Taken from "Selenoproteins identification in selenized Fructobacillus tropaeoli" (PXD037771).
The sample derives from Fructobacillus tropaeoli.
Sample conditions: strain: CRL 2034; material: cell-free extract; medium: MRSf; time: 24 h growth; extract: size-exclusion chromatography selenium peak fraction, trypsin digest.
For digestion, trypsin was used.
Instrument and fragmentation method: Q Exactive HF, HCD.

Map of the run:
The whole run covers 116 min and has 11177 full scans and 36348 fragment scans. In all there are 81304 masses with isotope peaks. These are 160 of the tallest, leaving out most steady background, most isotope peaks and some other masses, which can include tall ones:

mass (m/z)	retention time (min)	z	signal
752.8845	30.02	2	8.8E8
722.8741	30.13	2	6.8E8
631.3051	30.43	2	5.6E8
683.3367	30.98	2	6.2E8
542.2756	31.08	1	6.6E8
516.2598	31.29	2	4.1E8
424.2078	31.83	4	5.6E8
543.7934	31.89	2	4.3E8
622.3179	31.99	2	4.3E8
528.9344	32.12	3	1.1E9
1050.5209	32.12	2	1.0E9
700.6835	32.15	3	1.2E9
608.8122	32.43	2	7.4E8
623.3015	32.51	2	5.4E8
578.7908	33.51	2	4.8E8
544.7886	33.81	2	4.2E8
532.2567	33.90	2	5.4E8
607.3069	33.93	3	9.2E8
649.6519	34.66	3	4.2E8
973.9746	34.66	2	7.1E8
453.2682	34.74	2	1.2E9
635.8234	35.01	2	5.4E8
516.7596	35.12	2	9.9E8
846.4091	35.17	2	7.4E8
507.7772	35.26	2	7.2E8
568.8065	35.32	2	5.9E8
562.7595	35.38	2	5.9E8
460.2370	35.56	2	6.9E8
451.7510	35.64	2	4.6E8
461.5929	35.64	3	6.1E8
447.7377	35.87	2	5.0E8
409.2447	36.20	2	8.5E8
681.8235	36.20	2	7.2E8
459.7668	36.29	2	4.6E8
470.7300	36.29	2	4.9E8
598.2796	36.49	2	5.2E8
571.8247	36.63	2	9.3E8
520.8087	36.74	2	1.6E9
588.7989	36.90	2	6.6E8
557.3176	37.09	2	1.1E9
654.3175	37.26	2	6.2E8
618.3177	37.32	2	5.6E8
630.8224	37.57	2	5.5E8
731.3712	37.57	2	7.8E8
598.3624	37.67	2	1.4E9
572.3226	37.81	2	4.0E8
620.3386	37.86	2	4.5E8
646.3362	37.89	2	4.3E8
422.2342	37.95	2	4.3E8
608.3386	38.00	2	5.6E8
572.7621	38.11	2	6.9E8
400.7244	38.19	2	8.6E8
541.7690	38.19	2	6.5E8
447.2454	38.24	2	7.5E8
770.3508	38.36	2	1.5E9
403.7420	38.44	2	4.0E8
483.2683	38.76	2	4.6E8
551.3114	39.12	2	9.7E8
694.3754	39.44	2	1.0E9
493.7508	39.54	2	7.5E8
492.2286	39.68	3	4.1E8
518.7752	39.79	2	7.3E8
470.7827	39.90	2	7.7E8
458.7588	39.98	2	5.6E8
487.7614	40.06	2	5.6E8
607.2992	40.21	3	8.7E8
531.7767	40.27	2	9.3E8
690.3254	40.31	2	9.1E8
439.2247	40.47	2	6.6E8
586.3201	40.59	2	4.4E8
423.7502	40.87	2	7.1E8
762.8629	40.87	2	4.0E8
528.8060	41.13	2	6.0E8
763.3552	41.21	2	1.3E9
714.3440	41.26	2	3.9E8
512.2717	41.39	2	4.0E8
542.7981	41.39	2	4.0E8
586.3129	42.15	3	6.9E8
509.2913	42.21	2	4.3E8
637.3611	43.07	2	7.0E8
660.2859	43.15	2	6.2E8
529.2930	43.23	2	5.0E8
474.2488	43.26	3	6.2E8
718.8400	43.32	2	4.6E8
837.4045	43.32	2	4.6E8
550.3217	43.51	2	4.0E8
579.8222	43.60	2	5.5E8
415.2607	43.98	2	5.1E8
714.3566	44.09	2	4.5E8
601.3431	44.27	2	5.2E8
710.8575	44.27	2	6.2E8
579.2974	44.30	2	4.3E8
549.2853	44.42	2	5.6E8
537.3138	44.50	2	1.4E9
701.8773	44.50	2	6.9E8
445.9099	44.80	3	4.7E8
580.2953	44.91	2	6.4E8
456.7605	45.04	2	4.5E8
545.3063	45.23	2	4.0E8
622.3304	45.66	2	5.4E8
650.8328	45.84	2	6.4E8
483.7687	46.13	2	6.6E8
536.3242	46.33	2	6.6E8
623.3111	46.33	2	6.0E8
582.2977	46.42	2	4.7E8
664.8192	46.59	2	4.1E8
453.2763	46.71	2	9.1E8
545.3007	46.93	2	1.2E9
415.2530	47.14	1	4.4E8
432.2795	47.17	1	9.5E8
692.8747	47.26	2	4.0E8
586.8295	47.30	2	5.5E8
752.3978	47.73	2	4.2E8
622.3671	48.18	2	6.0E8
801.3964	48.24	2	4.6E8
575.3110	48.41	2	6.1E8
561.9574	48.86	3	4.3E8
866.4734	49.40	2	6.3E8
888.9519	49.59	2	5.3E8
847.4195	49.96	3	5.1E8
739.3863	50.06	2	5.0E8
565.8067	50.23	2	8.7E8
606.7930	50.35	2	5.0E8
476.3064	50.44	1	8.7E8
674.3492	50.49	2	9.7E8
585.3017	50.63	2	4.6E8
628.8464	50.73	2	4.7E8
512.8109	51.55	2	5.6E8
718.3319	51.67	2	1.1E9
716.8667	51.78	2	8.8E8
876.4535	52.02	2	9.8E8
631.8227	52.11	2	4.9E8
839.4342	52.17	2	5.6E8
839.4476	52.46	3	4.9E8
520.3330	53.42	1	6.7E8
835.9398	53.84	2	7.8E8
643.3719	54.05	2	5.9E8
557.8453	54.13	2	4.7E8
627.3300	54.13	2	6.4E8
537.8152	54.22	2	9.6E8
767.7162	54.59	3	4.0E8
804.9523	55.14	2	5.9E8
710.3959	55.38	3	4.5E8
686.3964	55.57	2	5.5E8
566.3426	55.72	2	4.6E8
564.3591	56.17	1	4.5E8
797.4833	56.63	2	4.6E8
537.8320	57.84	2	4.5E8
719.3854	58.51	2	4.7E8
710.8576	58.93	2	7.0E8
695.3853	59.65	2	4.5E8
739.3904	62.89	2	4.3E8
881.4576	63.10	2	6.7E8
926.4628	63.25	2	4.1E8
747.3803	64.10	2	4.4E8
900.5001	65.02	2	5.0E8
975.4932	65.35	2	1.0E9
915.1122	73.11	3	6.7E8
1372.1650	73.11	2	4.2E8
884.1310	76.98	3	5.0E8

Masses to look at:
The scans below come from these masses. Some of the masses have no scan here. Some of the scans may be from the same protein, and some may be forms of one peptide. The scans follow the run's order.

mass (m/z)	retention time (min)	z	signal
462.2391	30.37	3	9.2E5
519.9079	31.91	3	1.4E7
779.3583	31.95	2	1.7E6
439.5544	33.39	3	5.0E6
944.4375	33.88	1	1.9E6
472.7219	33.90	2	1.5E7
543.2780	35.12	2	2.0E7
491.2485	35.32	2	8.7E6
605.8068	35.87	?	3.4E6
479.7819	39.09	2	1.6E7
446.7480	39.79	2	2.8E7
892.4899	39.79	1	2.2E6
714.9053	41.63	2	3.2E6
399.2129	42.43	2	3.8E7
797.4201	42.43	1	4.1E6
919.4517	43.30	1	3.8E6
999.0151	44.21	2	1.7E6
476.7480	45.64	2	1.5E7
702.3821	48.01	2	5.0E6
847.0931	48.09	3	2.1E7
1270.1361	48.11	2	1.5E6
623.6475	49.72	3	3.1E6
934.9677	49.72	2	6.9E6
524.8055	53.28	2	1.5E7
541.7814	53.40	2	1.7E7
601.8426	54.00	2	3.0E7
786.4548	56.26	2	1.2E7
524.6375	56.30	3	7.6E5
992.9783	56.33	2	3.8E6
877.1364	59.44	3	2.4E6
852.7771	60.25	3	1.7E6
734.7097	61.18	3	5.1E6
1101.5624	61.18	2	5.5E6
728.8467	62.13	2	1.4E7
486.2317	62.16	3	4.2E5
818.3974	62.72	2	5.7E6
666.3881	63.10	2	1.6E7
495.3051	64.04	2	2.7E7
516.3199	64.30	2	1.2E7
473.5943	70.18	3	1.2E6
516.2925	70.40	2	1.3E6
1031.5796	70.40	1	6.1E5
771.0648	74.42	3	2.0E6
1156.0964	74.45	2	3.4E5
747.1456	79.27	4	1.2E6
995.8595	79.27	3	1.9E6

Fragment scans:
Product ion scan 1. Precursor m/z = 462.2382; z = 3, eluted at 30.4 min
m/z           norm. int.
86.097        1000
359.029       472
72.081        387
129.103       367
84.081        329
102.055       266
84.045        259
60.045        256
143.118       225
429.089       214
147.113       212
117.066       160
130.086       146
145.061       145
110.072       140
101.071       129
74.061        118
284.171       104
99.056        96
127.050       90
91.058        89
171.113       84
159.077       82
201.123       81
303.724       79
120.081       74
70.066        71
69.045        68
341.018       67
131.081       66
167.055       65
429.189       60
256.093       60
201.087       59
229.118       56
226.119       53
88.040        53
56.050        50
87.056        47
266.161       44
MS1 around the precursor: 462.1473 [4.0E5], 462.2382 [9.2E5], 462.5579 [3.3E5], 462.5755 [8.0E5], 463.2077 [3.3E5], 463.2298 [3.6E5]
Rank 1: GSEAVETTNLVHK 90%
From: MMPL/SSD domain (R53137_KAKDMLNK_01120, A0ABM9MXN6)
Matched peaks: 60.045: imm S | 72.081: imm V | 74.061: y(1)(2+) | 84.045: imm E-H2O | 84.081: imm K-NH3 | 86.097: imm L/I | 87.056: imm N | 102.055: imm E | 110.072: imm H | 117.066: a(2) | 127.050: b(2)-H2O | 129.103: y(1)-H2O | 130.086: y(1)-NH3 | 145.061: b(2) | 147.113: y(1) | 256.093: b(3)-H2O | 266.161: y(2)-H2O | 284.171: y(2)

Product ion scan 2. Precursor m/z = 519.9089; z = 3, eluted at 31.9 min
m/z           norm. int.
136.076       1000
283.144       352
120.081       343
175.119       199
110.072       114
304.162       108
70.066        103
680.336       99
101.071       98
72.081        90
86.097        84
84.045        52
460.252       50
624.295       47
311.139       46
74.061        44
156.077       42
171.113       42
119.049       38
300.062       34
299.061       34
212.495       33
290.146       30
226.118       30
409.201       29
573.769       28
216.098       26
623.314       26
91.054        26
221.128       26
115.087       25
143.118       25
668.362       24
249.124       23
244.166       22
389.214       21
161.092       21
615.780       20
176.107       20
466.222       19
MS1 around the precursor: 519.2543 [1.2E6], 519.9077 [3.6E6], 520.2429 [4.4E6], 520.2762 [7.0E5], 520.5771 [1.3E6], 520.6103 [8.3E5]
Rank 1: YFTSQNHGYAVDR 99%
From: Carbamoyl phosphate synthase small chain (carA, A0A3F3HE28)
Matched peaks: 72.081: imm V | 74.061: imm T | 84.045: imm Q-NH3 | 101.071: imm Q | 110.072: imm H | 120.081: imm F | 136.076: imm Y | 143.118: internal-AV-CO | 171.113: internal-AV | 175.119: y(1) | 216.098: internal-SQ | 221.128: internal-FT-CO | 249.124: internal-FT | 283.144: a(2) | 290.146: y(2) | 311.139: b(2) | 389.214: y(3) | 409.201: y(7)(2+) | 460.252: y(4) | 466.222: y(8)(2+) | 573.769: y(10)(2+) | 615.780: y(11)-NH3(2+) | 623.314: y(5) | 624.295: y(11)(2+) | 680.336: y(6)

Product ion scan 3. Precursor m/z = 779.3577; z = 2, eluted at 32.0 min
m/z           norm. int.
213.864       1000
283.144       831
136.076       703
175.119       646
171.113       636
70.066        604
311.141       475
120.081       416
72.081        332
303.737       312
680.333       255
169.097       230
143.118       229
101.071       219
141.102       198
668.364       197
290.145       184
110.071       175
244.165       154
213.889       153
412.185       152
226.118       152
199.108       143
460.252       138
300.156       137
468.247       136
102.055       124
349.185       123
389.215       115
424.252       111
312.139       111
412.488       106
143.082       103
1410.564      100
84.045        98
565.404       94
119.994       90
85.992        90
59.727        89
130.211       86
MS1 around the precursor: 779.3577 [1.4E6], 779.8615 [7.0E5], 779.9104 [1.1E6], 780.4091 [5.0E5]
Same neutral mass as scan 2, at another charge and at about the same time. Shared peaks include scan 2's b(2), y(1), y(2), y(3), y(4) and y(6).
Rank 1: YFTSQNHGYAVDR 99%
From: Carbamoyl phosphate synthase small chain (carA, A0A3F3HE28)
Matched peaks: 72.081: imm V | 84.045: imm Q-NH3 | 101.071: imm Q | 110.071: imm H | 120.081: imm F | 136.076: imm Y | 143.118: internal-AV-CO | 171.113: internal-AV | 175.119: y(1) | 283.144: a(2) | 290.145: y(2) | 311.141: b(2) | 389.215: y(3) | 412.185: b(3) | 460.252: y(4) | 680.333: y(6)

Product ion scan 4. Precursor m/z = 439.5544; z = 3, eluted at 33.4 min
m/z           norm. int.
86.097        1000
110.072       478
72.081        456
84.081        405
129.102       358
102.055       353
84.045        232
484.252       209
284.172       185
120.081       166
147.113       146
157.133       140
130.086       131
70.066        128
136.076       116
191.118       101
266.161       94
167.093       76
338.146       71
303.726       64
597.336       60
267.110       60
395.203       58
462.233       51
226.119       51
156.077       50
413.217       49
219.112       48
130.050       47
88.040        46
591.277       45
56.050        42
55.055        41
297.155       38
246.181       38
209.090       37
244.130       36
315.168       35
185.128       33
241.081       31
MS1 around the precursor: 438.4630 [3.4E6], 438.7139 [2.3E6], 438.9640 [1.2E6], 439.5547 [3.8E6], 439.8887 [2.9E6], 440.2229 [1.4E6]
Rank 1: DKAFEELAEHK 99%
From: DNA polymerase I (polA, A0ABM9MRW5)
Matched peaks: 84.045: imm E-H2O | 84.081: imm K-NH3 | 86.097: imm L/I | 88.040: a(1) | 102.055: imm E | 110.072: imm H | 120.081: imm F | 129.102: y(1)-H2O | 130.086: y(1)-NH3 | 147.113: y(1) | 157.133: internal-LA-CO | 185.128: internal-LA | 191.118: internal-AF-CO | 219.112: internal-AF | 226.119: b(2)-H2O | 244.130: b(2) | 266.161: y(2)-H2O | 267.110: internal-EH | 284.172: y(2) | 297.155: b(3)-H2O | 315.168: b(3) | 338.146: internal-AEH | 395.203: y(3)-H2O | 413.217: y(3) | 462.233: b(4) | 484.252: y(4) | 591.277: b(5) | 597.336: y(5)

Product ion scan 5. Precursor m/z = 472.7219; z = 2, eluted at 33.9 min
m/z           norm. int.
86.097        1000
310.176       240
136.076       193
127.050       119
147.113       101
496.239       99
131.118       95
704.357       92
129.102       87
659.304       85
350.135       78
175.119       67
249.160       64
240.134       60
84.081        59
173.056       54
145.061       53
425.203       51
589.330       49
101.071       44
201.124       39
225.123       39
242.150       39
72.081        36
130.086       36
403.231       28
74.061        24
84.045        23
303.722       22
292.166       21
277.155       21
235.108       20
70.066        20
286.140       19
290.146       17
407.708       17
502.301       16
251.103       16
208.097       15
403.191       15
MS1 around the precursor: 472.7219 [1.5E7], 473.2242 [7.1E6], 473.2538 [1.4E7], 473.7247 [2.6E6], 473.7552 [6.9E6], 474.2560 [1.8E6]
Rank 1: GDLYADYK 99%
From: DNA polymerase I (polA, A0ABM9MRW5)
Matched peaks: 84.081: imm K-NH3 | 86.097: imm L/I | 129.102: y(1)-H2O | 130.086: y(1)-NH3 | 136.076: imm Y | 145.061: a(2) | 147.113: y(1) | 173.056: b(2) | 235.108: internal-YA | 249.160: internal-LY-CO | 277.155: internal-LY | 286.140: b(3) | 292.166: y(2)-H2O | 310.176: y(2) | 350.135: internal-YAD | 425.203: y(3) | 496.239: y(4) | 659.304: y(5)
Further peaks fit a co-eluting peptide: LQDSVLDR (2+), giving 175.119: y(1) | 242.150: b(2) | 290.146: y(2) | 403.231: y(3) | 502.301: y(4) | 589.330: y(5) | 704.357: y(6)

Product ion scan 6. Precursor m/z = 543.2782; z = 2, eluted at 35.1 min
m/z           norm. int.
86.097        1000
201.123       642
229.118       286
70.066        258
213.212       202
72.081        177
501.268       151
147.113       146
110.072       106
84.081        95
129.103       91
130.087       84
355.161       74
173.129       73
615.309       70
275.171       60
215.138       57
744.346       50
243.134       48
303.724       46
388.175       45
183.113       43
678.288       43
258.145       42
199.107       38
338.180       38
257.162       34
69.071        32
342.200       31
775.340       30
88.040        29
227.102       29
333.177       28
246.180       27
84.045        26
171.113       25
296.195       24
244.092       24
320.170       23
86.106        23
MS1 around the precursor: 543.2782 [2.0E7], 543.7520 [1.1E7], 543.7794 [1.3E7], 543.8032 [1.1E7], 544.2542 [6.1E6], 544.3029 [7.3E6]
Rank 1: DLIENPEQK 99%
From: DNA polymerase I (polA, A0ABM9MRW5)
Matched peaks: 70.066: imm P | 84.045: imm E-H2O | 84.081: imm K-NH3 | 86.097: imm L/I | 88.040: a(1) | 129.103: y(1)-H2O | 130.087: y(1)-NH3 | 147.113: y(1) | 199.107: internal-PE-CO | 201.123: a(2) | 215.138: internal-IE-CO | 227.102: internal-PE | 229.118: b(2) | 243.134: internal-IE | 244.092: internal-EN | 257.162: y(2)-H2O | 258.145: y(2)-NH3 | 275.171: y(2) | 342.200: b(3) | 355.161: internal-PEQ | 501.268: y(4) | 615.309: y(5) | 744.346: y(6)

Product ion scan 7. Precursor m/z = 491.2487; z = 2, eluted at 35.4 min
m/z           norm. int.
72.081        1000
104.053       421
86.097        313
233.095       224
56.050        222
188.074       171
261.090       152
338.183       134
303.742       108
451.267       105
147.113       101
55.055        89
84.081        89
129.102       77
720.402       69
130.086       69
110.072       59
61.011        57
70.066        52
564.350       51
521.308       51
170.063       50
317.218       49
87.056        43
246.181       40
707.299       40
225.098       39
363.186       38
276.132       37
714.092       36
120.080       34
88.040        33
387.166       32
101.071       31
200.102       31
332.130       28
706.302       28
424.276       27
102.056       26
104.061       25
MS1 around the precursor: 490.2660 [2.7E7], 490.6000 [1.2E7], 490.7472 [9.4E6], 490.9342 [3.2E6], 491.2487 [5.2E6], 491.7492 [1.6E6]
Rank 1: MEAQGFAVK with an M+1 precursor 99%
From: DNA polymerase I (polA, A0ABM9MRW5)
Matched peaks: 72.081: imm V | 84.081: imm K-NH3 | 101.071: imm Q | 102.056: imm E | 104.053: imm M | 120.080: imm F | 129.102: y(1)-H2O | 130.086: y(1)-NH3 | 147.113: y(1) | 200.102: internal-AQ | 233.095: a(2) | 246.181: y(2) | 261.090: b(2) | 276.132: internal-GFA | 317.218: y(3) | 332.130: b(3) | 521.308: y(5) | 720.402: y(7)

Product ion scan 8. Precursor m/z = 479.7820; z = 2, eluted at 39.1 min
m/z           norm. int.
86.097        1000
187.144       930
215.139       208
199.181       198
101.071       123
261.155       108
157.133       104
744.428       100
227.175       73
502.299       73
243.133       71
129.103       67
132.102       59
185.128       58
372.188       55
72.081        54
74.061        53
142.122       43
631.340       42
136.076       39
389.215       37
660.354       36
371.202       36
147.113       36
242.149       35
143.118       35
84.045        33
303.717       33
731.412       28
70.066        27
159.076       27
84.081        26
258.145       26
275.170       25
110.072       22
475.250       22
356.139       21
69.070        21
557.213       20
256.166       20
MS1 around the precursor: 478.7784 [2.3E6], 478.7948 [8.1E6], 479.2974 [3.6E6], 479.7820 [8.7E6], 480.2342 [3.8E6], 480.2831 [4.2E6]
Rank 1: TILELQNK 99%
From: Carbamoyl phosphate synthase small chain (carA, A0A3F3HE28)
Matched peaks: 74.061: a(1) | 84.045: imm E-H2O | 84.081: imm K-NH3 | 86.097: imm L/I | 101.071: imm Q | 129.103: y(1)-H2O | 147.113: y(1) | 187.144: a(2) | 199.181: internal-IL-CO | 215.139: b(2) | 227.175: internal-IL | 242.149: internal-LQ | 243.133: internal-LE | 261.155: y(2) | 371.202: y(3)-H2O | 372.188: y(3)-NH3 | 389.215: y(3) | 502.299: y(4) | 631.340: y(5) | 744.428: y(6)

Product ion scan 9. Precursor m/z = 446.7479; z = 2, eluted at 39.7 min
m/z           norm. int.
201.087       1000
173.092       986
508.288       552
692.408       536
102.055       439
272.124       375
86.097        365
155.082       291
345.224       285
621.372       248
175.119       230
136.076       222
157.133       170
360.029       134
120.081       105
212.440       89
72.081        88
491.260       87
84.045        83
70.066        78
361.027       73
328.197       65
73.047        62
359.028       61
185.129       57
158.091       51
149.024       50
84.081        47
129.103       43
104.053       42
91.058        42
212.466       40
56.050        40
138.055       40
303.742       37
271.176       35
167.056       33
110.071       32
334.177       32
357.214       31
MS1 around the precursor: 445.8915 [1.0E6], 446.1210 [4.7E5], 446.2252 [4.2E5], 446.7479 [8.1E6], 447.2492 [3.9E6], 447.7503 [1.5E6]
Rank 1: AEALYGLR 99%
From: DNA polymerase I (polA, A0ABM9MRW5)
Matched peaks: 84.045: imm E-H2O | 86.097: imm L/I | 102.055: imm E | 136.076: imm Y | 157.133: internal-AL-CO | 158.091: y(1)-NH3 | 173.092: a(2) | 175.119: y(1) | 185.129: internal-AL | 201.087: b(2) | 271.176: y(2)-NH3 | 272.124: b(3) | 328.197: y(3)-NH3 | 334.177: internal-LYG | 345.224: y(3) | 491.260: y(4)-NH3 | 508.288: y(4) | 621.372: y(5) | 692.408: y(6)

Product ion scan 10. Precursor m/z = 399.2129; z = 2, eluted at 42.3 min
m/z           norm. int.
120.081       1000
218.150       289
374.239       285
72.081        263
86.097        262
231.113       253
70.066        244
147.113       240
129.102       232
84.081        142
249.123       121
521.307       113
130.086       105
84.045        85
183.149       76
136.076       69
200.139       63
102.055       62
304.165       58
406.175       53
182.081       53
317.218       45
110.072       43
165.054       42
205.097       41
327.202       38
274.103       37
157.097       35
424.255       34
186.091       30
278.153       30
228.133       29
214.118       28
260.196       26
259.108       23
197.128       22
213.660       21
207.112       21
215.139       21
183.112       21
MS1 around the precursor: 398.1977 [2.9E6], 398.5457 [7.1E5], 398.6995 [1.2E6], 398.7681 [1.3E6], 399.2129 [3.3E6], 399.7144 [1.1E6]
Rank 1: EFFGVAK 99%
From: MMPL/SSD domain (R53137_KAKDMLNK_01120, A0ABM9MXN6)
Matched peaks: 72.081: imm V | 84.045: imm E-H2O | 84.081: imm K-NH3 | 102.055: a(1) | 120.081: imm F | 129.102: y(1)-H2O | 130.086: y(1)-NH3 | 147.113: y(1) | 157.097: internal-GV | 200.139: y(2)-H2O | 205.097: internal-FG | 218.150: y(2) | 228.133: internal-GVA | 249.123: a(2) | 259.108: b(2)-H2O | 304.165: internal-FGV | 317.218: y(3) | 374.239: y(4) | 406.175: b(3)-H2O | 521.307: y(5)

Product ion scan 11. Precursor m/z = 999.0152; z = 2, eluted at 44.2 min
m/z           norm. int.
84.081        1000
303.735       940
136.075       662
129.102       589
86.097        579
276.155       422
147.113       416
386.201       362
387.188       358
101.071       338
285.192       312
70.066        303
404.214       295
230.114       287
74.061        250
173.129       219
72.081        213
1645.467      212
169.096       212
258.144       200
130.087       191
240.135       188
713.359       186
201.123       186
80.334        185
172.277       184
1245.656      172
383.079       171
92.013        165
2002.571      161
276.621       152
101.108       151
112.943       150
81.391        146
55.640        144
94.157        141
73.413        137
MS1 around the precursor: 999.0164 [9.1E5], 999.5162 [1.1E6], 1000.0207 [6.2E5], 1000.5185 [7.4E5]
Rank 1: KGVTQIEEYTPAYIQEK 90%
From: DNA polymerase I (polA, A0ABM9MRW5)
Matched peaks: 70.066: imm P | 72.081: imm V | 74.061: imm T | 84.081: imm K-NH3 | 86.097: imm L/I | 101.071: imm Q | 101.108: a(1) | 129.102: y(1)-H2O | 130.087: y(1)-NH3 | 136.075: imm Y | 147.113: y(1) | 169.096: b(2)-NH3 | 173.129: internal-VT-CO | 201.123: internal-VT | 230.114: internal-TQ | 258.144: y(2)-H2O | 276.155: y(2) | 285.192: b(3) | 386.201: y(3)-H2O | 387.188: y(3)-NH3 | 404.214: y(3)

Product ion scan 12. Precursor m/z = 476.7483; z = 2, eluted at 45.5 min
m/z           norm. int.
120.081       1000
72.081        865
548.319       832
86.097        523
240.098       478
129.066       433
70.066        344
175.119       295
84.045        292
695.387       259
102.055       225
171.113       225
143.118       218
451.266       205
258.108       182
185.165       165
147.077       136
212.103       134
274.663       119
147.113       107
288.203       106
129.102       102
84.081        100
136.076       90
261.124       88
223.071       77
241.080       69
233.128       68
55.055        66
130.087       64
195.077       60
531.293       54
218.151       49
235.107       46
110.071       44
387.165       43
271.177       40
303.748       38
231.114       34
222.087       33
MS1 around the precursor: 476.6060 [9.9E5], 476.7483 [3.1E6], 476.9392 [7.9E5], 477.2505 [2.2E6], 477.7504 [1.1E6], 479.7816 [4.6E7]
Rank 1: EQFPYLR 99%
From: DNA polymerase I (polA, A0ABM9MRW5)
Matched peaks: 70.066: imm P | 84.045: imm E-H2O | 86.097: imm L/I | 102.055: a(1) | 120.081: imm F | 136.076: imm Y | 175.119: y(1) | 233.128: internal-PY-CO | 240.098: b(2)-H2O | 241.080: b(2)-NH3 | 258.108: b(2) | 261.124: internal-PY | 271.177: y(2)-NH3 | 274.663: y(4)(2+) | 288.203: y(2) | 387.165: b(3)-H2O | 451.266: y(3) | 531.293: y(4)-NH3 | 548.319: y(4) | 695.387: y(5)

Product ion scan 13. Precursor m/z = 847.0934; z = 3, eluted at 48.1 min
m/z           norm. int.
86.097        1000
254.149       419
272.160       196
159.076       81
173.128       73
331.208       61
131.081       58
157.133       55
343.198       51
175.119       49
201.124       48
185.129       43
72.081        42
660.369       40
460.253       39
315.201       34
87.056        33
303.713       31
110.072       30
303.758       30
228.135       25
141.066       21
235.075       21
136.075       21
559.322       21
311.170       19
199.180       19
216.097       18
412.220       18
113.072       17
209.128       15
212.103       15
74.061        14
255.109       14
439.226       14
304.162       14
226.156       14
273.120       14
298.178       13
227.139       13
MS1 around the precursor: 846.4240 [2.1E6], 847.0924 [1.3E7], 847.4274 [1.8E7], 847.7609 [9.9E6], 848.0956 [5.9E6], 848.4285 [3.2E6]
Rank 1: ASLAGTNLEVTHEEINAETVEGVR 90%
From: Carbamoyl phosphate synthase small chain (carA, A0A3F3HE28)
Matched peaks: 72.081: imm V | 74.061: imm T | 86.097: imm L/I | 87.056: imm N | 110.072: imm H | 131.081: a(2) | 141.066: b(2)-H2O | 157.133: internal-LA-CO | 159.076: b(2) | 173.128: internal-SL-CO | 175.119: y(1) | 185.129: internal-LA | 201.124: internal-SL | 216.097: internal-TN | 228.135: internal-NL | 254.149: b(3)-H2O | 255.109: internal-GTN-H2O | 272.160: b(3) | 273.120: internal-GTN | 315.201: a(4) | 331.208: y(3) | 343.198: b(4) | 460.253: y(4) | 559.322: y(5) | 660.369: y(6)

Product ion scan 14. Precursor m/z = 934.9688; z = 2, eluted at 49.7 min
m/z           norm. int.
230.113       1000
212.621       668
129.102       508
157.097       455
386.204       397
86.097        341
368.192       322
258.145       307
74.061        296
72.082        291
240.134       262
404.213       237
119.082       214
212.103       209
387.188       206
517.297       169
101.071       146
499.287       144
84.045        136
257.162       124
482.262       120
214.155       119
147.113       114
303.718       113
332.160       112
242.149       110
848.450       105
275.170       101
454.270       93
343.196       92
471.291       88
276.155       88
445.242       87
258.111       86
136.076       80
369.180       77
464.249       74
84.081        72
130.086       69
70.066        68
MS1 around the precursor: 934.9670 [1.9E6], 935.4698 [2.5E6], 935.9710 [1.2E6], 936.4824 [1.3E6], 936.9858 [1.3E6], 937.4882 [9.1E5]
Against scan 11, this peptide measures about 128.09 Da lighter. Shared peaks include that scan's y(1), y(2) and y(3). Moved by the same mass: scan 11's b(3) to 157.097 (b(2) here).
Rank 1: GVTQIEEYTPAYIQEK 99%
From: DNA polymerase I (polA, A0ABM9MRW5)
Matched peaks: 70.066: imm P | 72.082: imm V | 74.061: imm T | 84.045: imm E-H2O | 84.081: imm K-NH3 | 86.097: imm L/I | 101.071: imm Q | 129.102: a(2) | 130.086: y(1)-NH3 | 136.076: imm Y | 147.113: y(1) | 157.097: b(2) | 212.103: internal-TQ-H2O | 214.155: internal-QI-CO | 230.113: internal-TQ | 240.134: b(3)-H2O | 242.149: internal-QI | 258.145: b(3) | 276.155: y(2) | 332.160: internal-PAY | 343.196: internal-TQI | 368.192: b(4)-H2O | 369.180: b(4)-NH3 | 386.204: b(4) | 387.188: y(3)-NH3 | 404.213: y(3) | 445.242: internal-PAYI | 471.291: a(5) | 482.262: b(5)-NH3 | 499.287: b(5) | 517.297: y(4) | 848.450: y(7)

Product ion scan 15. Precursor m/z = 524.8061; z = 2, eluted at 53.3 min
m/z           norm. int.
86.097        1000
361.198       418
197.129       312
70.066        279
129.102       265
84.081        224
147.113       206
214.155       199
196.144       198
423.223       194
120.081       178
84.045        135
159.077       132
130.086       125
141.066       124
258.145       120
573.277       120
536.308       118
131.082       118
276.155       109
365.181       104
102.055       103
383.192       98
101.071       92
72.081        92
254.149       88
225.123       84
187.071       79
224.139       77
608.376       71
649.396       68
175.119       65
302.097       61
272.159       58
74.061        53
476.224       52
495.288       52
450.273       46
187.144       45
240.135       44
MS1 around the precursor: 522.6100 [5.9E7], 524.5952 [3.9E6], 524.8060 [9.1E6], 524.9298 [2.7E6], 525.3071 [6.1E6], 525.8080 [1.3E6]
Rank 1: QLGTLLFEK 99%
From: DNA polymerase I (polA, A0ABM9MRW5)
Matched peaks: 74.061: imm T | 84.045: imm E-H2O | 84.081: imm K-NH3 | 86.097: imm L/I | 101.071: a(1) | 102.055: imm E | 120.081: imm F | 129.102: y(1)-H2O | 130.086: y(1)-NH3 | 131.082: internal-GT-CO | 141.066: internal-GT-H2O | 147.113: y(1) | 159.077: internal-GT | 214.155: a(2) | 224.139: b(2)-H2O | 225.123: b(2)-NH3 | 254.149: internal-LGT-H2O | 258.145: y(2)-H2O | 272.159: internal-LGT | 276.155: y(2) | 383.192: b(4)-NH3 | 423.223: y(3) | 495.288: b(5)-H2O | 536.308: y(4) | 608.376: b(6)-H2O | 649.396: y(5)

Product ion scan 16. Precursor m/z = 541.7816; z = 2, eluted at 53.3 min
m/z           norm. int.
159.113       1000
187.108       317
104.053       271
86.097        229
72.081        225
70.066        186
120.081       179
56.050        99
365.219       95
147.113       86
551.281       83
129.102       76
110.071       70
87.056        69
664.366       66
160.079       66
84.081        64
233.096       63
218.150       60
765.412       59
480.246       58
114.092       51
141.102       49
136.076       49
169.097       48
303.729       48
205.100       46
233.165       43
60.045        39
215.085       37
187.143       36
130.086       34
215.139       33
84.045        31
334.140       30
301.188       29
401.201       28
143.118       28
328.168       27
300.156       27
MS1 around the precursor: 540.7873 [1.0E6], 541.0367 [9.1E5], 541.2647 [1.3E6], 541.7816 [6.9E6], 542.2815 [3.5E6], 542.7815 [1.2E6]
Rank 1: SVMTLADFAK 99%
From: Carbamoyl phosphate synthase small chain (carA, A0A3F3HE28)
Matched peaks: 60.045: a(1) | 72.081: imm V | 84.081: imm K-NH3 | 86.097: imm L/I | 104.053: imm M | 120.081: imm F | 129.102: y(1)-H2O | 130.086: y(1)-NH3 | 147.113: y(1) | 159.113: a(2) | 169.097: b(2)-H2O | 187.108: b(2) | 187.143: internal-TL-CO | 205.100: internal-MT-CO | 215.085: internal-MT-H2O | 215.139: internal-TL | 218.150: y(2) | 233.096: internal-MT | 300.156: internal-LAD | 334.140: internal-ADF | 365.219: y(3) | 401.201: internal-TLAD | 480.246: y(4) | 551.281: y(5) | 664.366: y(6) | 765.412: y(7)

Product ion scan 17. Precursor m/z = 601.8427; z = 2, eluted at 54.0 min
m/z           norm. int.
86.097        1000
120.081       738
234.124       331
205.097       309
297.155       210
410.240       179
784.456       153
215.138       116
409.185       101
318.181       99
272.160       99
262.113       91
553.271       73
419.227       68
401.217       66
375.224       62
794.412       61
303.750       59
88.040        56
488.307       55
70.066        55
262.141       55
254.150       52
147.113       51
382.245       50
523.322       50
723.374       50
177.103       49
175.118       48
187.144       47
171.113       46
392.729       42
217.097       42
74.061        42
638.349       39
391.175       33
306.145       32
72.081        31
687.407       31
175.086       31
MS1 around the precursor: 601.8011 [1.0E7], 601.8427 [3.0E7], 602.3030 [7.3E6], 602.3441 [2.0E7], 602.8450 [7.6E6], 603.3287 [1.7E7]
Rank 1: FGLTPAQIIDK 99%
From: DNA polymerase I (polA, A0ABM9MRW5)
Matched peaks: 70.066: imm P | 74.061: imm T | 86.097: imm L/I | 88.040: imm D | 120.081: imm F | 147.113: y(1) | 171.113: internal-GL | 177.103: a(2) | 187.144: internal-LT-CO | 205.097: b(2) | 215.138: internal-LT | 254.150: internal-GLT-H2O | 262.141: y(2) | 272.160: internal-GLT | 297.155: internal-PAQ | 318.181: b(3) | 375.224: y(3) | 392.729: y(7)(2+) | 401.217: b(4)-H2O | 410.240: internal-PAQI | 419.227: b(4) | 488.307: y(4) | 523.322: internal-PAQII | 638.349: internal-PAQIID | 687.407: y(6) | 784.456: y(7)
Further peaks fit a co-eluting peptide: NFFAGLGYSAR (2+), giving 175.118: y(1) | 409.185: b(3) | 553.271: y(5) | 723.374: y(7) | 794.412: y(8)

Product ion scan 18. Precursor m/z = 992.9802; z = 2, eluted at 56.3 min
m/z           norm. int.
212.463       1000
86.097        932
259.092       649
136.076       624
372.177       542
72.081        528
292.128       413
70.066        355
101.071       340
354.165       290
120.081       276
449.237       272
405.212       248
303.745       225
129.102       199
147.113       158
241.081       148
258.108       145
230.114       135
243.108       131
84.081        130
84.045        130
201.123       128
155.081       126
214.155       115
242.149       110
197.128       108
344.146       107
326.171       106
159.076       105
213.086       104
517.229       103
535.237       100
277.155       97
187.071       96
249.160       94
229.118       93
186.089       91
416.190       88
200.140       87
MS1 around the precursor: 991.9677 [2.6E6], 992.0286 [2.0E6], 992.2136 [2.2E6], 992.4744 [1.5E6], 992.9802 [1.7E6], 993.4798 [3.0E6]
Rank 1: EEIYQIAGEEFNINSTK 90%
From: DNA polymerase I (polA, A0ABM9MRW5)
Matched peaks: 84.045: imm E-H2O | 84.081: imm K-NH3 | 86.097: imm L/I | 101.071: imm Q | 120.081: imm F | 129.102: y(1)-H2O | 136.076: imm Y | 147.113: y(1) | 159.076: internal-GE-CO | 187.071: internal-GE | 214.155: internal-QI-CO | 241.081: b(2)-H2O | 242.149: internal-QI | 249.160: internal-IY-CO | 258.108: internal-AGE | 259.092: b(2) | 277.155: internal-IY | 292.128: internal-YQ | 354.165: b(3)-H2O | 372.177: b(3) | 405.212: internal-IYQ | 449.237: y(4) | 517.229: b(4)-H2O | 535.237: b(4)

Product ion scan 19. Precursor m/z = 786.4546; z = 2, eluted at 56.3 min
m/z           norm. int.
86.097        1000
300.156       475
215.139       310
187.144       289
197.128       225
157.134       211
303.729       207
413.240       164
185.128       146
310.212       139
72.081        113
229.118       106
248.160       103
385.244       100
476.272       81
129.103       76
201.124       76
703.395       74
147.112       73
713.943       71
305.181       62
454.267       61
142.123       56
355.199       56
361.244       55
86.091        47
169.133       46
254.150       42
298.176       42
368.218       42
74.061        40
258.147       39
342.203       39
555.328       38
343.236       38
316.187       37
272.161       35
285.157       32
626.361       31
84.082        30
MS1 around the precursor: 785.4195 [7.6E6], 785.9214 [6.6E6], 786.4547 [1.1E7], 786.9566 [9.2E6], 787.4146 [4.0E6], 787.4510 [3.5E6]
Rank 1: ITLTGVNAVNLDITK 90%
From: MMPL/SSD domain (R53137_KAKDMLNK_01120, A0ABM9MXN6)
Matched peaks: 72.081: imm V | 74.061: imm T | 84.082: imm K-NH3 | 86.097: imm L/I | 129.103: y(1)-H2O | 147.112: y(1) | 187.144: a(2) | 197.128: b(2)-H2O | 201.124: internal-LD-CO | 215.139: b(2) | 229.118: internal-LD | 248.160: y(2) | 254.150: internal-LTG-H2O | 258.147: internal-TGV | 272.161: internal-LTG | 285.157: internal-VNA | 298.176: internal-TLT-H2O | 310.212: b(3)-H2O | 316.187: internal-TLT | 342.203: internal-LDI | 343.236: y(3)-H2O | 361.244: y(3) | 476.272: y(4) | 703.395: y(6)
Further peaks fit a co-eluting peptide: AIDLIDMTAAHLSAK (2+), giving 185.128: b(2) | 300.156: b(3) | 305.181: y(3) | 413.240: b(4) | 555.328: y(5) | 626.361: y(6)

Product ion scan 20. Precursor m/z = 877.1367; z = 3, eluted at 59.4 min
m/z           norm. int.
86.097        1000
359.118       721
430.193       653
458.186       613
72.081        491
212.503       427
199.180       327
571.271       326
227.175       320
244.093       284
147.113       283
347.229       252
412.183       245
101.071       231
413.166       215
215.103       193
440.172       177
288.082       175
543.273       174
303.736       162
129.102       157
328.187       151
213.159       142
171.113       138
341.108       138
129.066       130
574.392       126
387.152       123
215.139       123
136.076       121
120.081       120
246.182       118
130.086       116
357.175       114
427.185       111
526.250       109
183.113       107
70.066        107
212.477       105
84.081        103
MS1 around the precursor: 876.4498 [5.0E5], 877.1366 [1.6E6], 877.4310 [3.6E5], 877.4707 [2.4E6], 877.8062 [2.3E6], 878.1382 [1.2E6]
Rank 1: AGDDVIIITGDQDLTQLATDKVTVK 90%
From: DNA polymerase I (polA, A0ABM9MRW5)
Matched peaks: 72.081: imm V | 84.081: imm K-NH3 | 86.097: imm L/I | 101.071: a(2) | 129.066: b(2) | 129.102: y(1)-H2O | 130.086: y(1)-NH3 | 147.113: y(1) | 199.180: internal-II-CO | 213.159: internal-VI | 215.103: internal-DV | 215.139: y(4)-NH3(2+) | 227.175: internal-II | 244.093: b(3) | 246.182: y(2) | 288.082: internal-GDD | 328.187: internal-DVI | 341.108: b(4)-H2O | 347.229: y(3) | 357.175: internal-QDL | 359.118: b(4) | 387.152: internal-GDDV | 430.193: a(5) | 458.186: b(5) | 571.271: b(6) | 574.392: y(5)

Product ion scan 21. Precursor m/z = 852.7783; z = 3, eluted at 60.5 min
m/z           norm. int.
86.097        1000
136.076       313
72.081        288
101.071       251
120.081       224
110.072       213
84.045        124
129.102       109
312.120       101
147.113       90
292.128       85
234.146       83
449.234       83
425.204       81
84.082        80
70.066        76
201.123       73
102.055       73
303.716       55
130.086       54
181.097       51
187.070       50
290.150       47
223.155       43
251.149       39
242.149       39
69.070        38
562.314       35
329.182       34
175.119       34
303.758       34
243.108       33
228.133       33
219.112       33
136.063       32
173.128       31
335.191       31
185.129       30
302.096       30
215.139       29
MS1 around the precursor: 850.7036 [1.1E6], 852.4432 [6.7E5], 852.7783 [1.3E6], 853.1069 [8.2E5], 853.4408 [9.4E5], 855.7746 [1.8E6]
Rank 1: ISQLKEEIYQIAGEEFNINSTK with an M+2 precursor 65%
From: DNA polymerase I (polA, A0ABM9MRW5), if the peptide is right
Matched peaks: 84.045: imm E-H2O | 84.082: imm K-NH3 | 86.097: imm L/I | 101.071: imm Q | 102.055: imm E | 120.081: imm F | 129.102: y(1)-H2O | 130.086: y(1)-NH3 | 136.076: imm Y | 147.113: y(1) | 173.128: a(2) | 185.129: internal-IA | 187.070: internal-GE | 201.123: b(2) | 228.133: internal-NI | 242.149: internal-QL | 292.128: internal-YQ | 329.182: b(3) | 335.191: y(3) | 449.234: y(4) | 562.314: y(5)

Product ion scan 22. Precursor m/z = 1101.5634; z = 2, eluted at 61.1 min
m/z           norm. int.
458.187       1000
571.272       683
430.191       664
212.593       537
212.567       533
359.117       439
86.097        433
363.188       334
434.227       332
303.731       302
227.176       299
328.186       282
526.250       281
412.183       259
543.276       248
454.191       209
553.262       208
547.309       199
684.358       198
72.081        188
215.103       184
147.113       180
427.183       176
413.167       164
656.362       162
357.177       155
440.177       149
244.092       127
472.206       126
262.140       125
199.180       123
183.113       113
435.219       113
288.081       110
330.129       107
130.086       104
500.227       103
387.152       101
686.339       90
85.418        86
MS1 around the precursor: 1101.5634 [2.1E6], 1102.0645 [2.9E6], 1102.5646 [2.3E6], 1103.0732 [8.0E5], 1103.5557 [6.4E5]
Against scan 20, this peptide measures about 427.28 Da lighter. Recurring here: scan 20's b(3), b(4), b(5), b(6) and y(1).
Rank 1: AGDDVIIITGDQDLTQLATDK 99%
From: DNA polymerase I (polA, A0ABM9MRW5)
Matched peaks: 72.081: imm V | 86.097: imm L/I | 130.086: y(1)-NH3 | 147.113: y(1) | 199.180: internal-II-CO | 215.103: internal-DV | 227.176: internal-II | 244.092: b(3) | 262.140: y(2) | 288.081: internal-GDD | 328.186: internal-DVI | 330.129: internal-DDV | 357.177: internal-QDL | 359.117: b(4) | 363.188: y(3) | 387.152: internal-GDDV | 430.191: a(5) | 434.227: y(4) | 440.177: b(5)-H2O | 458.187: b(5) | 472.206: internal-DQDL | 543.276: a(6) | 547.309: y(5) | 553.262: b(6)-H2O | 571.272: b(6) | 656.362: a(7) | 684.358: b(7)

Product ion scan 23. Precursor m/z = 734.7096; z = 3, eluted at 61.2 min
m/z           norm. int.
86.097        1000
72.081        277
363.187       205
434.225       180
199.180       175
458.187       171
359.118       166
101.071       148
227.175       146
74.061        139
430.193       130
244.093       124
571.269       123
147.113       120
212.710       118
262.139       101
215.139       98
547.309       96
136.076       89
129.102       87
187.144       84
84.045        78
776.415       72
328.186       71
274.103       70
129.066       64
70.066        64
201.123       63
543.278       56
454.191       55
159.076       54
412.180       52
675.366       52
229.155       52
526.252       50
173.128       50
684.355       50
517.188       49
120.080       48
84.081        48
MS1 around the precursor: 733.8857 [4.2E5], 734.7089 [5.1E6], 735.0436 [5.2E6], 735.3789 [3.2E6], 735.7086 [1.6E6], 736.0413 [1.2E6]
The same neutral mass as scan 22, in a different charge state and at about the same time. Recurring here: that scan's b(5), b(6), b(7), y(1), y(2), y(3), y(4) and y(5).
Rank 1: AGDDVIIITGDQDLTQLATDK 99%
From: DNA polymerase I (polA, A0ABM9MRW5)
Matched peaks: 72.081: imm V | 74.061: y(1)(2+) | 84.045: imm Q-NH3 | 84.081: imm K-NH3 | 86.097: imm L/I | 101.071: a(2) | 129.066: b(2) | 129.102: y(1)-H2O | 147.113: y(1) | 159.076: internal-TG | 187.144: internal-IT-CO | 199.180: internal-II-CO | 215.139: internal-IT | 227.175: internal-II | 244.093: b(3) | 262.139: y(2) | 274.103: internal-TGD | 328.186: internal-DVI | 359.118: b(4) | 363.187: y(3) | 430.193: a(5) | 434.225: y(4) | 458.187: b(5) | 543.278: a(6) | 547.309: y(5) | 571.269: b(6) | 675.366: y(6) | 684.355: b(7) | 776.415: y(7)

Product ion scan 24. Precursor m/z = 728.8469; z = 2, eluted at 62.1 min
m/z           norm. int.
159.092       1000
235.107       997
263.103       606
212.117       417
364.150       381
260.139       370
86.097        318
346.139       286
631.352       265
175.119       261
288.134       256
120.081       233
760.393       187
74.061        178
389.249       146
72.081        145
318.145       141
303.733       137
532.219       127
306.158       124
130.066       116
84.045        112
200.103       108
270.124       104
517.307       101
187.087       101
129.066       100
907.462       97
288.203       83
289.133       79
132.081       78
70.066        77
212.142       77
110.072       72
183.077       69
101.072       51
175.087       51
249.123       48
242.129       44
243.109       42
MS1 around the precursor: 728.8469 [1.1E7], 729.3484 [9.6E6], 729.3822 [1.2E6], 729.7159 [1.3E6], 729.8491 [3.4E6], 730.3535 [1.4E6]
Rank 1: DFTWFENQTLR 99%
From: DNA polymerase I (polA, A0ABM9MRW5)
Matched peaks: 74.061: imm T | 84.045: imm E-H2O | 86.097: imm L/I | 101.072: imm Q | 120.081: imm F | 159.092: imm W | 175.119: y(1) | 235.107: a(2) | 243.109: internal-NQ | 249.123: internal-FT | 260.139: internal-TW-CO | 263.103: b(2) | 270.124: internal-TW-H2O | 288.134: internal-TW | 288.203: y(2) | 346.139: b(3)-H2O | 364.150: b(3) | 389.249: y(3) | 517.307: y(4) | 532.219: b(4)-H2O | 631.352: y(5) | 760.393: y(6) | 907.462: y(7)

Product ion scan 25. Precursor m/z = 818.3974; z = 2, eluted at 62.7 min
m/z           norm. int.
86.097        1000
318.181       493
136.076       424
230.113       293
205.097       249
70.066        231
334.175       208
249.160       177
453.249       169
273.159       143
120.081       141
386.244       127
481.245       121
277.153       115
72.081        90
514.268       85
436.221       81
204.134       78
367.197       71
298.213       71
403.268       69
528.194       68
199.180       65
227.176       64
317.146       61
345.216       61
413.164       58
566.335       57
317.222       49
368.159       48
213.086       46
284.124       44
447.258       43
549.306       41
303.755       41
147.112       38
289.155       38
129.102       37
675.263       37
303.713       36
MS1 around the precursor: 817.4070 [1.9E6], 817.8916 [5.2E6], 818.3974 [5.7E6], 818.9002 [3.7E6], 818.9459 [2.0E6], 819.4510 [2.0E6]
Rank 1: FGLYLPADEDFYGK with an M+1 precursor 90%
From: DNA polymerase I (polA, A0ABM9MRW5)
Matched peaks: 70.066: imm P | 86.097: imm L/I | 120.081: imm F | 129.102: y(1)-H2O | 136.076: imm Y | 147.112: y(1) | 204.134: y(2) | 205.097: b(2) | 249.160: internal-LY-CO | 277.153: internal-LY | 284.124: internal-PAD | 318.181: b(3) | 334.175: internal-GLY | 367.197: y(3) | 368.159: internal-FYG | 413.164: internal-PADE | 447.258: internal-GLYL | 453.249: a(4) | 481.245: b(4) | 514.268: y(4) | 528.194: internal-PADED | 675.263: internal-PADEDF

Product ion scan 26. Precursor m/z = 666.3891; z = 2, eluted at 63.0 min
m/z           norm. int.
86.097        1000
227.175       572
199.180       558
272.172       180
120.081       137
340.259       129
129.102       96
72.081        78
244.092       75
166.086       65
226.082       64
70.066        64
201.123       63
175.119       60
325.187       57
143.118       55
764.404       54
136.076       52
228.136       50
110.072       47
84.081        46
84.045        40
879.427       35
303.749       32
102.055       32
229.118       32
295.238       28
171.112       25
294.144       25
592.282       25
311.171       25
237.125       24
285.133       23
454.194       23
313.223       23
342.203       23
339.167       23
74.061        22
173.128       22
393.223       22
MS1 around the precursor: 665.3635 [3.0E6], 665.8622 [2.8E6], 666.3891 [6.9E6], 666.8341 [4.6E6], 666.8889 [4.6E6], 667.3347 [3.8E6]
Rank 1: LLLIDGNSLAFR 99%
From: DNA polymerase I (polA, A0ABM9MRW5)
Matched peaks: 86.097: imm L/I | 120.081: imm F | 173.128: internal-SL-CO | 175.119: y(1) | 199.180: a(2) | 201.123: internal-SL | 227.175: b(2) | 229.118: internal-ID | 340.259: b(3) | 342.203: internal-LID | 393.223: y(3) | 764.404: y(7) | 879.427: y(8)

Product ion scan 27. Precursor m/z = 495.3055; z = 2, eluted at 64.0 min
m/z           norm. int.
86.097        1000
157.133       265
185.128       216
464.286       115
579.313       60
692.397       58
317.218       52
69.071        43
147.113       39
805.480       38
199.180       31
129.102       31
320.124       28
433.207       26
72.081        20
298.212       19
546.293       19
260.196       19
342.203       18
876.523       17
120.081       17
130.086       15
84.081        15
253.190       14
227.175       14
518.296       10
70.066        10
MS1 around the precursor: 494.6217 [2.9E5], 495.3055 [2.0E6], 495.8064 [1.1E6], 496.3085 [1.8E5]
Rank 1: IALLDFGLK 99%
From: Carbamoyl phosphate synthase small chain (carA, A0A3F3HE28)
Matched peaks: 84.081: imm K-NH3 | 86.097: imm L/I | 120.081: imm F | 129.102: y(1)-H2O | 130.086: y(1)-NH3 | 147.113: y(1) | 157.133: a(2) | 185.128: b(2) | 199.180: internal-LL-CO | 227.175: internal-LL | 260.196: y(2) | 298.212: b(3) | 317.218: y(3) | 320.124: internal-DFG | 342.203: internal-LLD | 433.207: internal-LDFG | 464.286: y(4) | 579.313: y(5) | 692.397: y(6) | 805.480: y(7) | 876.523: y(8)

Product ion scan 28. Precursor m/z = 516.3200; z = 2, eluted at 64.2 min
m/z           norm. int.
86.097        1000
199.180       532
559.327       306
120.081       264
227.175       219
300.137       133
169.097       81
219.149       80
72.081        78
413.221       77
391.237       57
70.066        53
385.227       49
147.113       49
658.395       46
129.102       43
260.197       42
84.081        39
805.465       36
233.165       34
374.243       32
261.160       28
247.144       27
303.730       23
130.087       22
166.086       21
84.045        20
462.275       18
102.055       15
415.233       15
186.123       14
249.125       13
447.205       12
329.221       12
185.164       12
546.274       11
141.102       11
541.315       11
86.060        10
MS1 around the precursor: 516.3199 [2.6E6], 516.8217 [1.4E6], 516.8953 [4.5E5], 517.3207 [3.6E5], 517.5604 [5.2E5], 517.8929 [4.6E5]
Rank 1: LLFVPAMLK 99%
From: MMPL/SSD domain (R53137_KAKDMLNK_01120, A0ABM9MXN6)
Matched peaks: 70.066: imm P | 72.081: imm V | 84.081: imm K-NH3 | 86.097: imm L/I | 120.081: imm F | 129.102: y(1)-H2O | 130.087: y(1)-NH3 | 141.102: internal-PA-CO | 147.113: y(1) | 169.097: internal-PA | 199.180: a(2) | 219.149: internal-FV-CO | 227.175: b(2) | 233.165: internal-LF-CO | 247.144: internal-FV | 260.197: y(2) | 261.160: internal-LF | 300.137: internal-PAM | 374.243: b(3) | 391.237: y(3) | 413.221: internal-PAML | 415.233: internal-FVPA | 462.275: y(4) | 559.327: y(5) | 658.395: y(6) | 805.465: y(7)

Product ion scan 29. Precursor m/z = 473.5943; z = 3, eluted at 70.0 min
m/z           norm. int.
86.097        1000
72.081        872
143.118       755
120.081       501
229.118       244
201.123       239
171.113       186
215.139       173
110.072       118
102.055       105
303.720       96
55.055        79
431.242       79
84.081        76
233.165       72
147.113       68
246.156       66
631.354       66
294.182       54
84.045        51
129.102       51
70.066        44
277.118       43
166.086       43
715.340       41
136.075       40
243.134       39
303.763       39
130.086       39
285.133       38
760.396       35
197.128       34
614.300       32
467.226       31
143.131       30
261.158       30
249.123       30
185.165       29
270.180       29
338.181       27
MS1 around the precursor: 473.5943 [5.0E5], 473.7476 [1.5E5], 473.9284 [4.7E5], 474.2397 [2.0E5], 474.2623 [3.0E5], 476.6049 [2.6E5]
Rank 1: GLVELFESLHFK 99%
From: DNA polymerase I (polA, A0ABM9MRW5)
Matched peaks: 72.081: imm V | 84.045: imm E-H2O | 84.081: imm K-NH3 | 86.097: imm L/I | 102.055: imm E | 110.072: imm H | 120.081: imm F | 129.102: y(1)-H2O | 130.086: y(1)-NH3 | 143.118: a(2) | 147.113: y(1) | 171.113: b(2) | 201.123: internal-SL | 215.139: internal-EL-CO | 229.118: internal-VE | 233.165: internal-LF-CO | 243.134: internal-EL | 249.123: internal-FE-CO | 261.158: internal-LF | 270.180: b(3) | 277.118: internal-FE | 285.133: internal-HF | 294.182: y(2) | 338.181: internal-SLH | 431.242: y(3) | 467.226: internal-ESLH | 631.354: y(5) | 760.396: y(6)

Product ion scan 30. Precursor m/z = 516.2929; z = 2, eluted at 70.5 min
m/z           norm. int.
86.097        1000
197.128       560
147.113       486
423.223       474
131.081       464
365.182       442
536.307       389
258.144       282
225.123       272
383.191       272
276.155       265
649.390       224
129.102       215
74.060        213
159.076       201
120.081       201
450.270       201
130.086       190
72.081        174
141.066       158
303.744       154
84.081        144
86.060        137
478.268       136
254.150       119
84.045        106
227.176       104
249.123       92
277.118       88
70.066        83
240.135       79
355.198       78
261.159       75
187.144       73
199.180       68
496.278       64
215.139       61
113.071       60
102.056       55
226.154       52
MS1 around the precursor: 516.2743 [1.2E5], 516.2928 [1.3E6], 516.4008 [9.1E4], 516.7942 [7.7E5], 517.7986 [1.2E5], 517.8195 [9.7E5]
Against scan 15, this peptide measures about 17.03 Da lighter. Shared peaks include that scan's y(1), y(2), y(3), y(4) and y(5).
Rank 1: [Gln->pyro-Glu]-QLGTLLFEK 99%
From: DNA polymerase I (polA, A0ABM9MRW5)
Matched peaks: 74.060: imm T | 84.045: a(1) | 84.081: imm K-NH3 | 86.097: imm L/I | 102.056: imm E | 120.081: imm F | 129.102: y(1)-H2O | 130.086: y(1)-NH3 | 131.081: internal-GT-CO | 141.066: internal-GT-H2O | 147.113: y(1) | 159.076: internal-GT | 187.144: internal-TL-CO | 197.128: a(2) | 199.180: internal-LL-CO | 215.139: internal-TL | 225.123: b(2) | 227.176: internal-LL | 249.123: internal-FE-CO | 254.150: a(3) | 258.144: y(2)-H2O | 261.159: internal-LF | 276.155: y(2) | 277.118: internal-FE | 355.198: a(4) | 365.182: b(4)-H2O | 383.191: b(4) | 423.223: y(3) | 478.268: b(5)-H2O | 496.278: b(5) | 536.307: y(4) | 649.390: y(5)

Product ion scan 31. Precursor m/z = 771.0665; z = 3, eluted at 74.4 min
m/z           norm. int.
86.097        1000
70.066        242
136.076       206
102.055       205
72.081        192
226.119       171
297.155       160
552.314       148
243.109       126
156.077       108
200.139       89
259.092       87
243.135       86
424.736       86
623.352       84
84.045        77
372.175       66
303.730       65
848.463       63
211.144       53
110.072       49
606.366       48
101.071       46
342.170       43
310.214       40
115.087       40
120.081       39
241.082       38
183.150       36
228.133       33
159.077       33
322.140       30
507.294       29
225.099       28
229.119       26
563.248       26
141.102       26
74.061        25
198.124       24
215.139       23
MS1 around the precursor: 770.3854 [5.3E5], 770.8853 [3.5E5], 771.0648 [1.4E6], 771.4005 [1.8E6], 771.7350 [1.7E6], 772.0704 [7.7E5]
Rank 1: TGYSTAVEVLEELAPQAPIVSH 90%
From: DNA polymerase I (polA, A0ABM9MRW5)
Matched peaks: 70.066: imm P | 72.081: imm V | 74.061: a(1) | 84.045: imm E-H2O | 86.097: imm L/I | 101.071: imm Q | 102.055: imm E | 110.072: imm H | 136.076: imm Y | 156.077: y(1) | 159.077: b(2) | 183.150: internal-PI-CO | 198.124: internal-PQ-CO | 211.144: internal-PI | 215.139: internal-LE-CO | 225.099: y(2)-H2O | 226.119: internal-PQ | 228.133: y(4)(2+) | 229.119: internal-VE | 241.082: internal-EE-H2O | 243.109: y(2) | 243.135: internal-LE | 259.092: internal-EE | 297.155: internal-APQ | 310.214: internal-PIV | 322.140: b(3) | 372.175: internal-LEE | 424.736: y(8)(2+) | 507.294: internal-PQAPI | 552.314: y(5) | 563.248: b(6)-H2O | 623.352: y(6) | 848.463: y(8)

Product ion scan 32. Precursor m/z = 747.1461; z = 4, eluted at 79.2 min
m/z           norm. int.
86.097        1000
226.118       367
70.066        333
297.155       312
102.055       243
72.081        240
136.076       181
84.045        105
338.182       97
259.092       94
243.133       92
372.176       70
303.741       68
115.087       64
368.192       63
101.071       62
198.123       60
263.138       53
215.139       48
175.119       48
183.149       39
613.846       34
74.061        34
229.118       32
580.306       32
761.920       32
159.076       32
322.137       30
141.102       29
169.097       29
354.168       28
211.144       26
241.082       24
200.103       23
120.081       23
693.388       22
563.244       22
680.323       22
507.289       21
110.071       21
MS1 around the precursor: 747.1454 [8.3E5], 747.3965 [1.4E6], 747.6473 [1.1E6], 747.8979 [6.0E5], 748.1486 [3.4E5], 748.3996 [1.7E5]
Compared with scan 31, this peptide measures about 674.38 Da heavier. The peaks in common include that scan's b(2) and b(3). Moved by the same mass, divided by the ion's charge: that scan's y(8)(2+) to 761.920 (y(13)(2+) here).
Rank 1: TGYSTAVEVLEELAPQAPIVSHILEYR 90%
From: DNA polymerase I (polA, A0ABM9MRW5)
Matched peaks: 70.066: imm P | 72.081: imm V | 74.061: a(1) | 84.045: imm E-H2O | 86.097: imm L/I | 101.071: imm Q | 102.055: imm E | 110.071: imm H | 136.076: imm Y | 141.102: internal-AP-CO | 159.076: b(2) | 169.097: internal-AP | 175.119: y(1) | 183.149: internal-PI-CO | 198.123: internal-PQ-CO | 200.103: internal-QA | 211.144: internal-PI | 215.139: internal-LE-CO | 226.118: internal-PQ | 229.118: internal-VE | 241.082: internal-EE-H2O | 243.133: internal-LE | 259.092: internal-EE | 297.155: internal-APQ | 322.137: b(3) | 338.182: y(2) | 354.168: internal-LEE-H2O | 368.192: internal-APQA | 372.176: internal-LEE | 507.289: internal-PQAPI | 563.244: b(6)-H2O | 580.306: y(4) | 613.846: y(10)(2+) | 680.323: b(7) | 693.388: y(5) | 761.920: y(13)(2+)

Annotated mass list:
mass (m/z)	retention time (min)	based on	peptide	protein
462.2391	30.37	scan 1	GSEAVETTNLVHK	MMPL/SSD domain (A0ABM9MXN6)
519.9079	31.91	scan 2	YFTSQNHGYAVDR	carA
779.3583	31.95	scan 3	YFTSQNHGYAVDR	carA
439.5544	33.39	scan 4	DKAFEELAEHK	polA
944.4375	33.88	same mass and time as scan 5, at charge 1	GDLYADYK	polA
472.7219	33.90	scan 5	GDLYADYK	polA
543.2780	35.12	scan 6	DLIENPEQK	polA
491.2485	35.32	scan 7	MEAQGFAVK with an M+1 precursor	polA
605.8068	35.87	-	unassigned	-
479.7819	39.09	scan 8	TILELQNK	carA
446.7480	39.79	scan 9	AEALYGLR	polA
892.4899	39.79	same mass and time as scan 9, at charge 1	AEALYGLR	polA
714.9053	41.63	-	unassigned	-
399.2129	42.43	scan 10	EFFGVAK	MMPL/SSD domain (A0ABM9MXN6)
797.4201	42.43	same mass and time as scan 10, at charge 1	EFFGVAK	MMPL/SSD domain (A0ABM9MXN6)
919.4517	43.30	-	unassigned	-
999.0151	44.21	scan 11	KGVTQIEEYTPAYIQEK	polA
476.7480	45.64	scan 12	EQFPYLR	polA
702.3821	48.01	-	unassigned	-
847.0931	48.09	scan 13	ASLAGTNLEVTHEEINAETVEGVR	carA
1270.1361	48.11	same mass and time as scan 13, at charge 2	ASLAGTNLEVTHEEINAETVEGVR	carA
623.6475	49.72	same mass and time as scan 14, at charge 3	GVTQIEEYTPAYIQEK	polA
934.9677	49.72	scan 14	GVTQIEEYTPAYIQEK	polA
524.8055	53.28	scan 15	QLGTLLFEK	polA
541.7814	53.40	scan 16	SVMTLADFAK	carA
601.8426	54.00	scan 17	FGLTPAQIIDK	polA
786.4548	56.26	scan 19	ITLTGVNAVNLDITK	MMPL/SSD domain (A0ABM9MXN6)
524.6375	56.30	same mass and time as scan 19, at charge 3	ITLTGVNAVNLDITK	MMPL/SSD domain (A0ABM9MXN6)
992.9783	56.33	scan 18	EEIYQIAGEEFNINSTK	polA
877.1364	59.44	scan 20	AGDDVIIITGDQDLTQLATDKVTVK	polA
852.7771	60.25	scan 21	ISQLKEEIYQIAGEEFNINSTK with an M+2 precursor (uncertain)	polA, if the peptide is right
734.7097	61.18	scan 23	AGDDVIIITGDQDLTQLATDK	polA
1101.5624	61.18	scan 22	AGDDVIIITGDQDLTQLATDK	polA
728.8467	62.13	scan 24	DFTWFENQTLR	polA
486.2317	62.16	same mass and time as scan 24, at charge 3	DFTWFENQTLR	polA
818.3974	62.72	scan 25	FGLYLPADEDFYGK with an M+1 precursor	polA
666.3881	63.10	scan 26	LLLIDGNSLAFR	polA
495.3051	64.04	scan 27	IALLDFGLK	carA
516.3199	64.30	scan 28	LLFVPAMLK	MMPL/SSD domain (A0ABM9MXN6)
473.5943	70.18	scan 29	GLVELFESLHFK	polA
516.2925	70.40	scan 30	[Gln->pyro-Glu]-QLGTLLFEK	polA
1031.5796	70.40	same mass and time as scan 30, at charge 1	[Gln->pyro-Glu]-QLGTLLFEK	polA
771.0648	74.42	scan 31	TGYSTAVEVLEELAPQAPIVSH	polA
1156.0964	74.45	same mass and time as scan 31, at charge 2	TGYSTAVEVLEELAPQAPIVSH	polA
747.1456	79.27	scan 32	TGYSTAVEVLEELAPQAPIVSHILEYR	polA
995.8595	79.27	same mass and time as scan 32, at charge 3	TGYSTAVEVLEELAPQAPIVSHILEYR	polA

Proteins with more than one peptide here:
- Scans 1, 10, 19 and 28: 4 peptides of MMPL/SSD domain (R53137_KAKDMLNK_01120, A0ABM9MXN6). These scans cover residues 526-538, 555-569, 629-635 and 733-741 of its 755 residues.
- Scans 2, 3, 8, 13, 16 and 27: 5 peptides of Carbamoyl phosphate synthase small chain (carA, A0A3F3HE28). These scans cover residues 94-103, 175-183, 235-242 and 286-322 of its 361 residues.
- Scans 4, 5, 6, 7, 9, 11, 12, 14, 15, 17, 18, 20, 22, 23, 24, 25, 26, 29, 30, 31 and 32: 19 peptides of DNA polymerase I (polA, A0ABM9MRW5). These scans cover residues 5-16, 73-80, 92-98, 130-154, 158-185, 274-285, 367-386, 436-449, 470-488, 507-515, 535-560 and 571-597 of its 896 residues. Scan 21 may belong here too.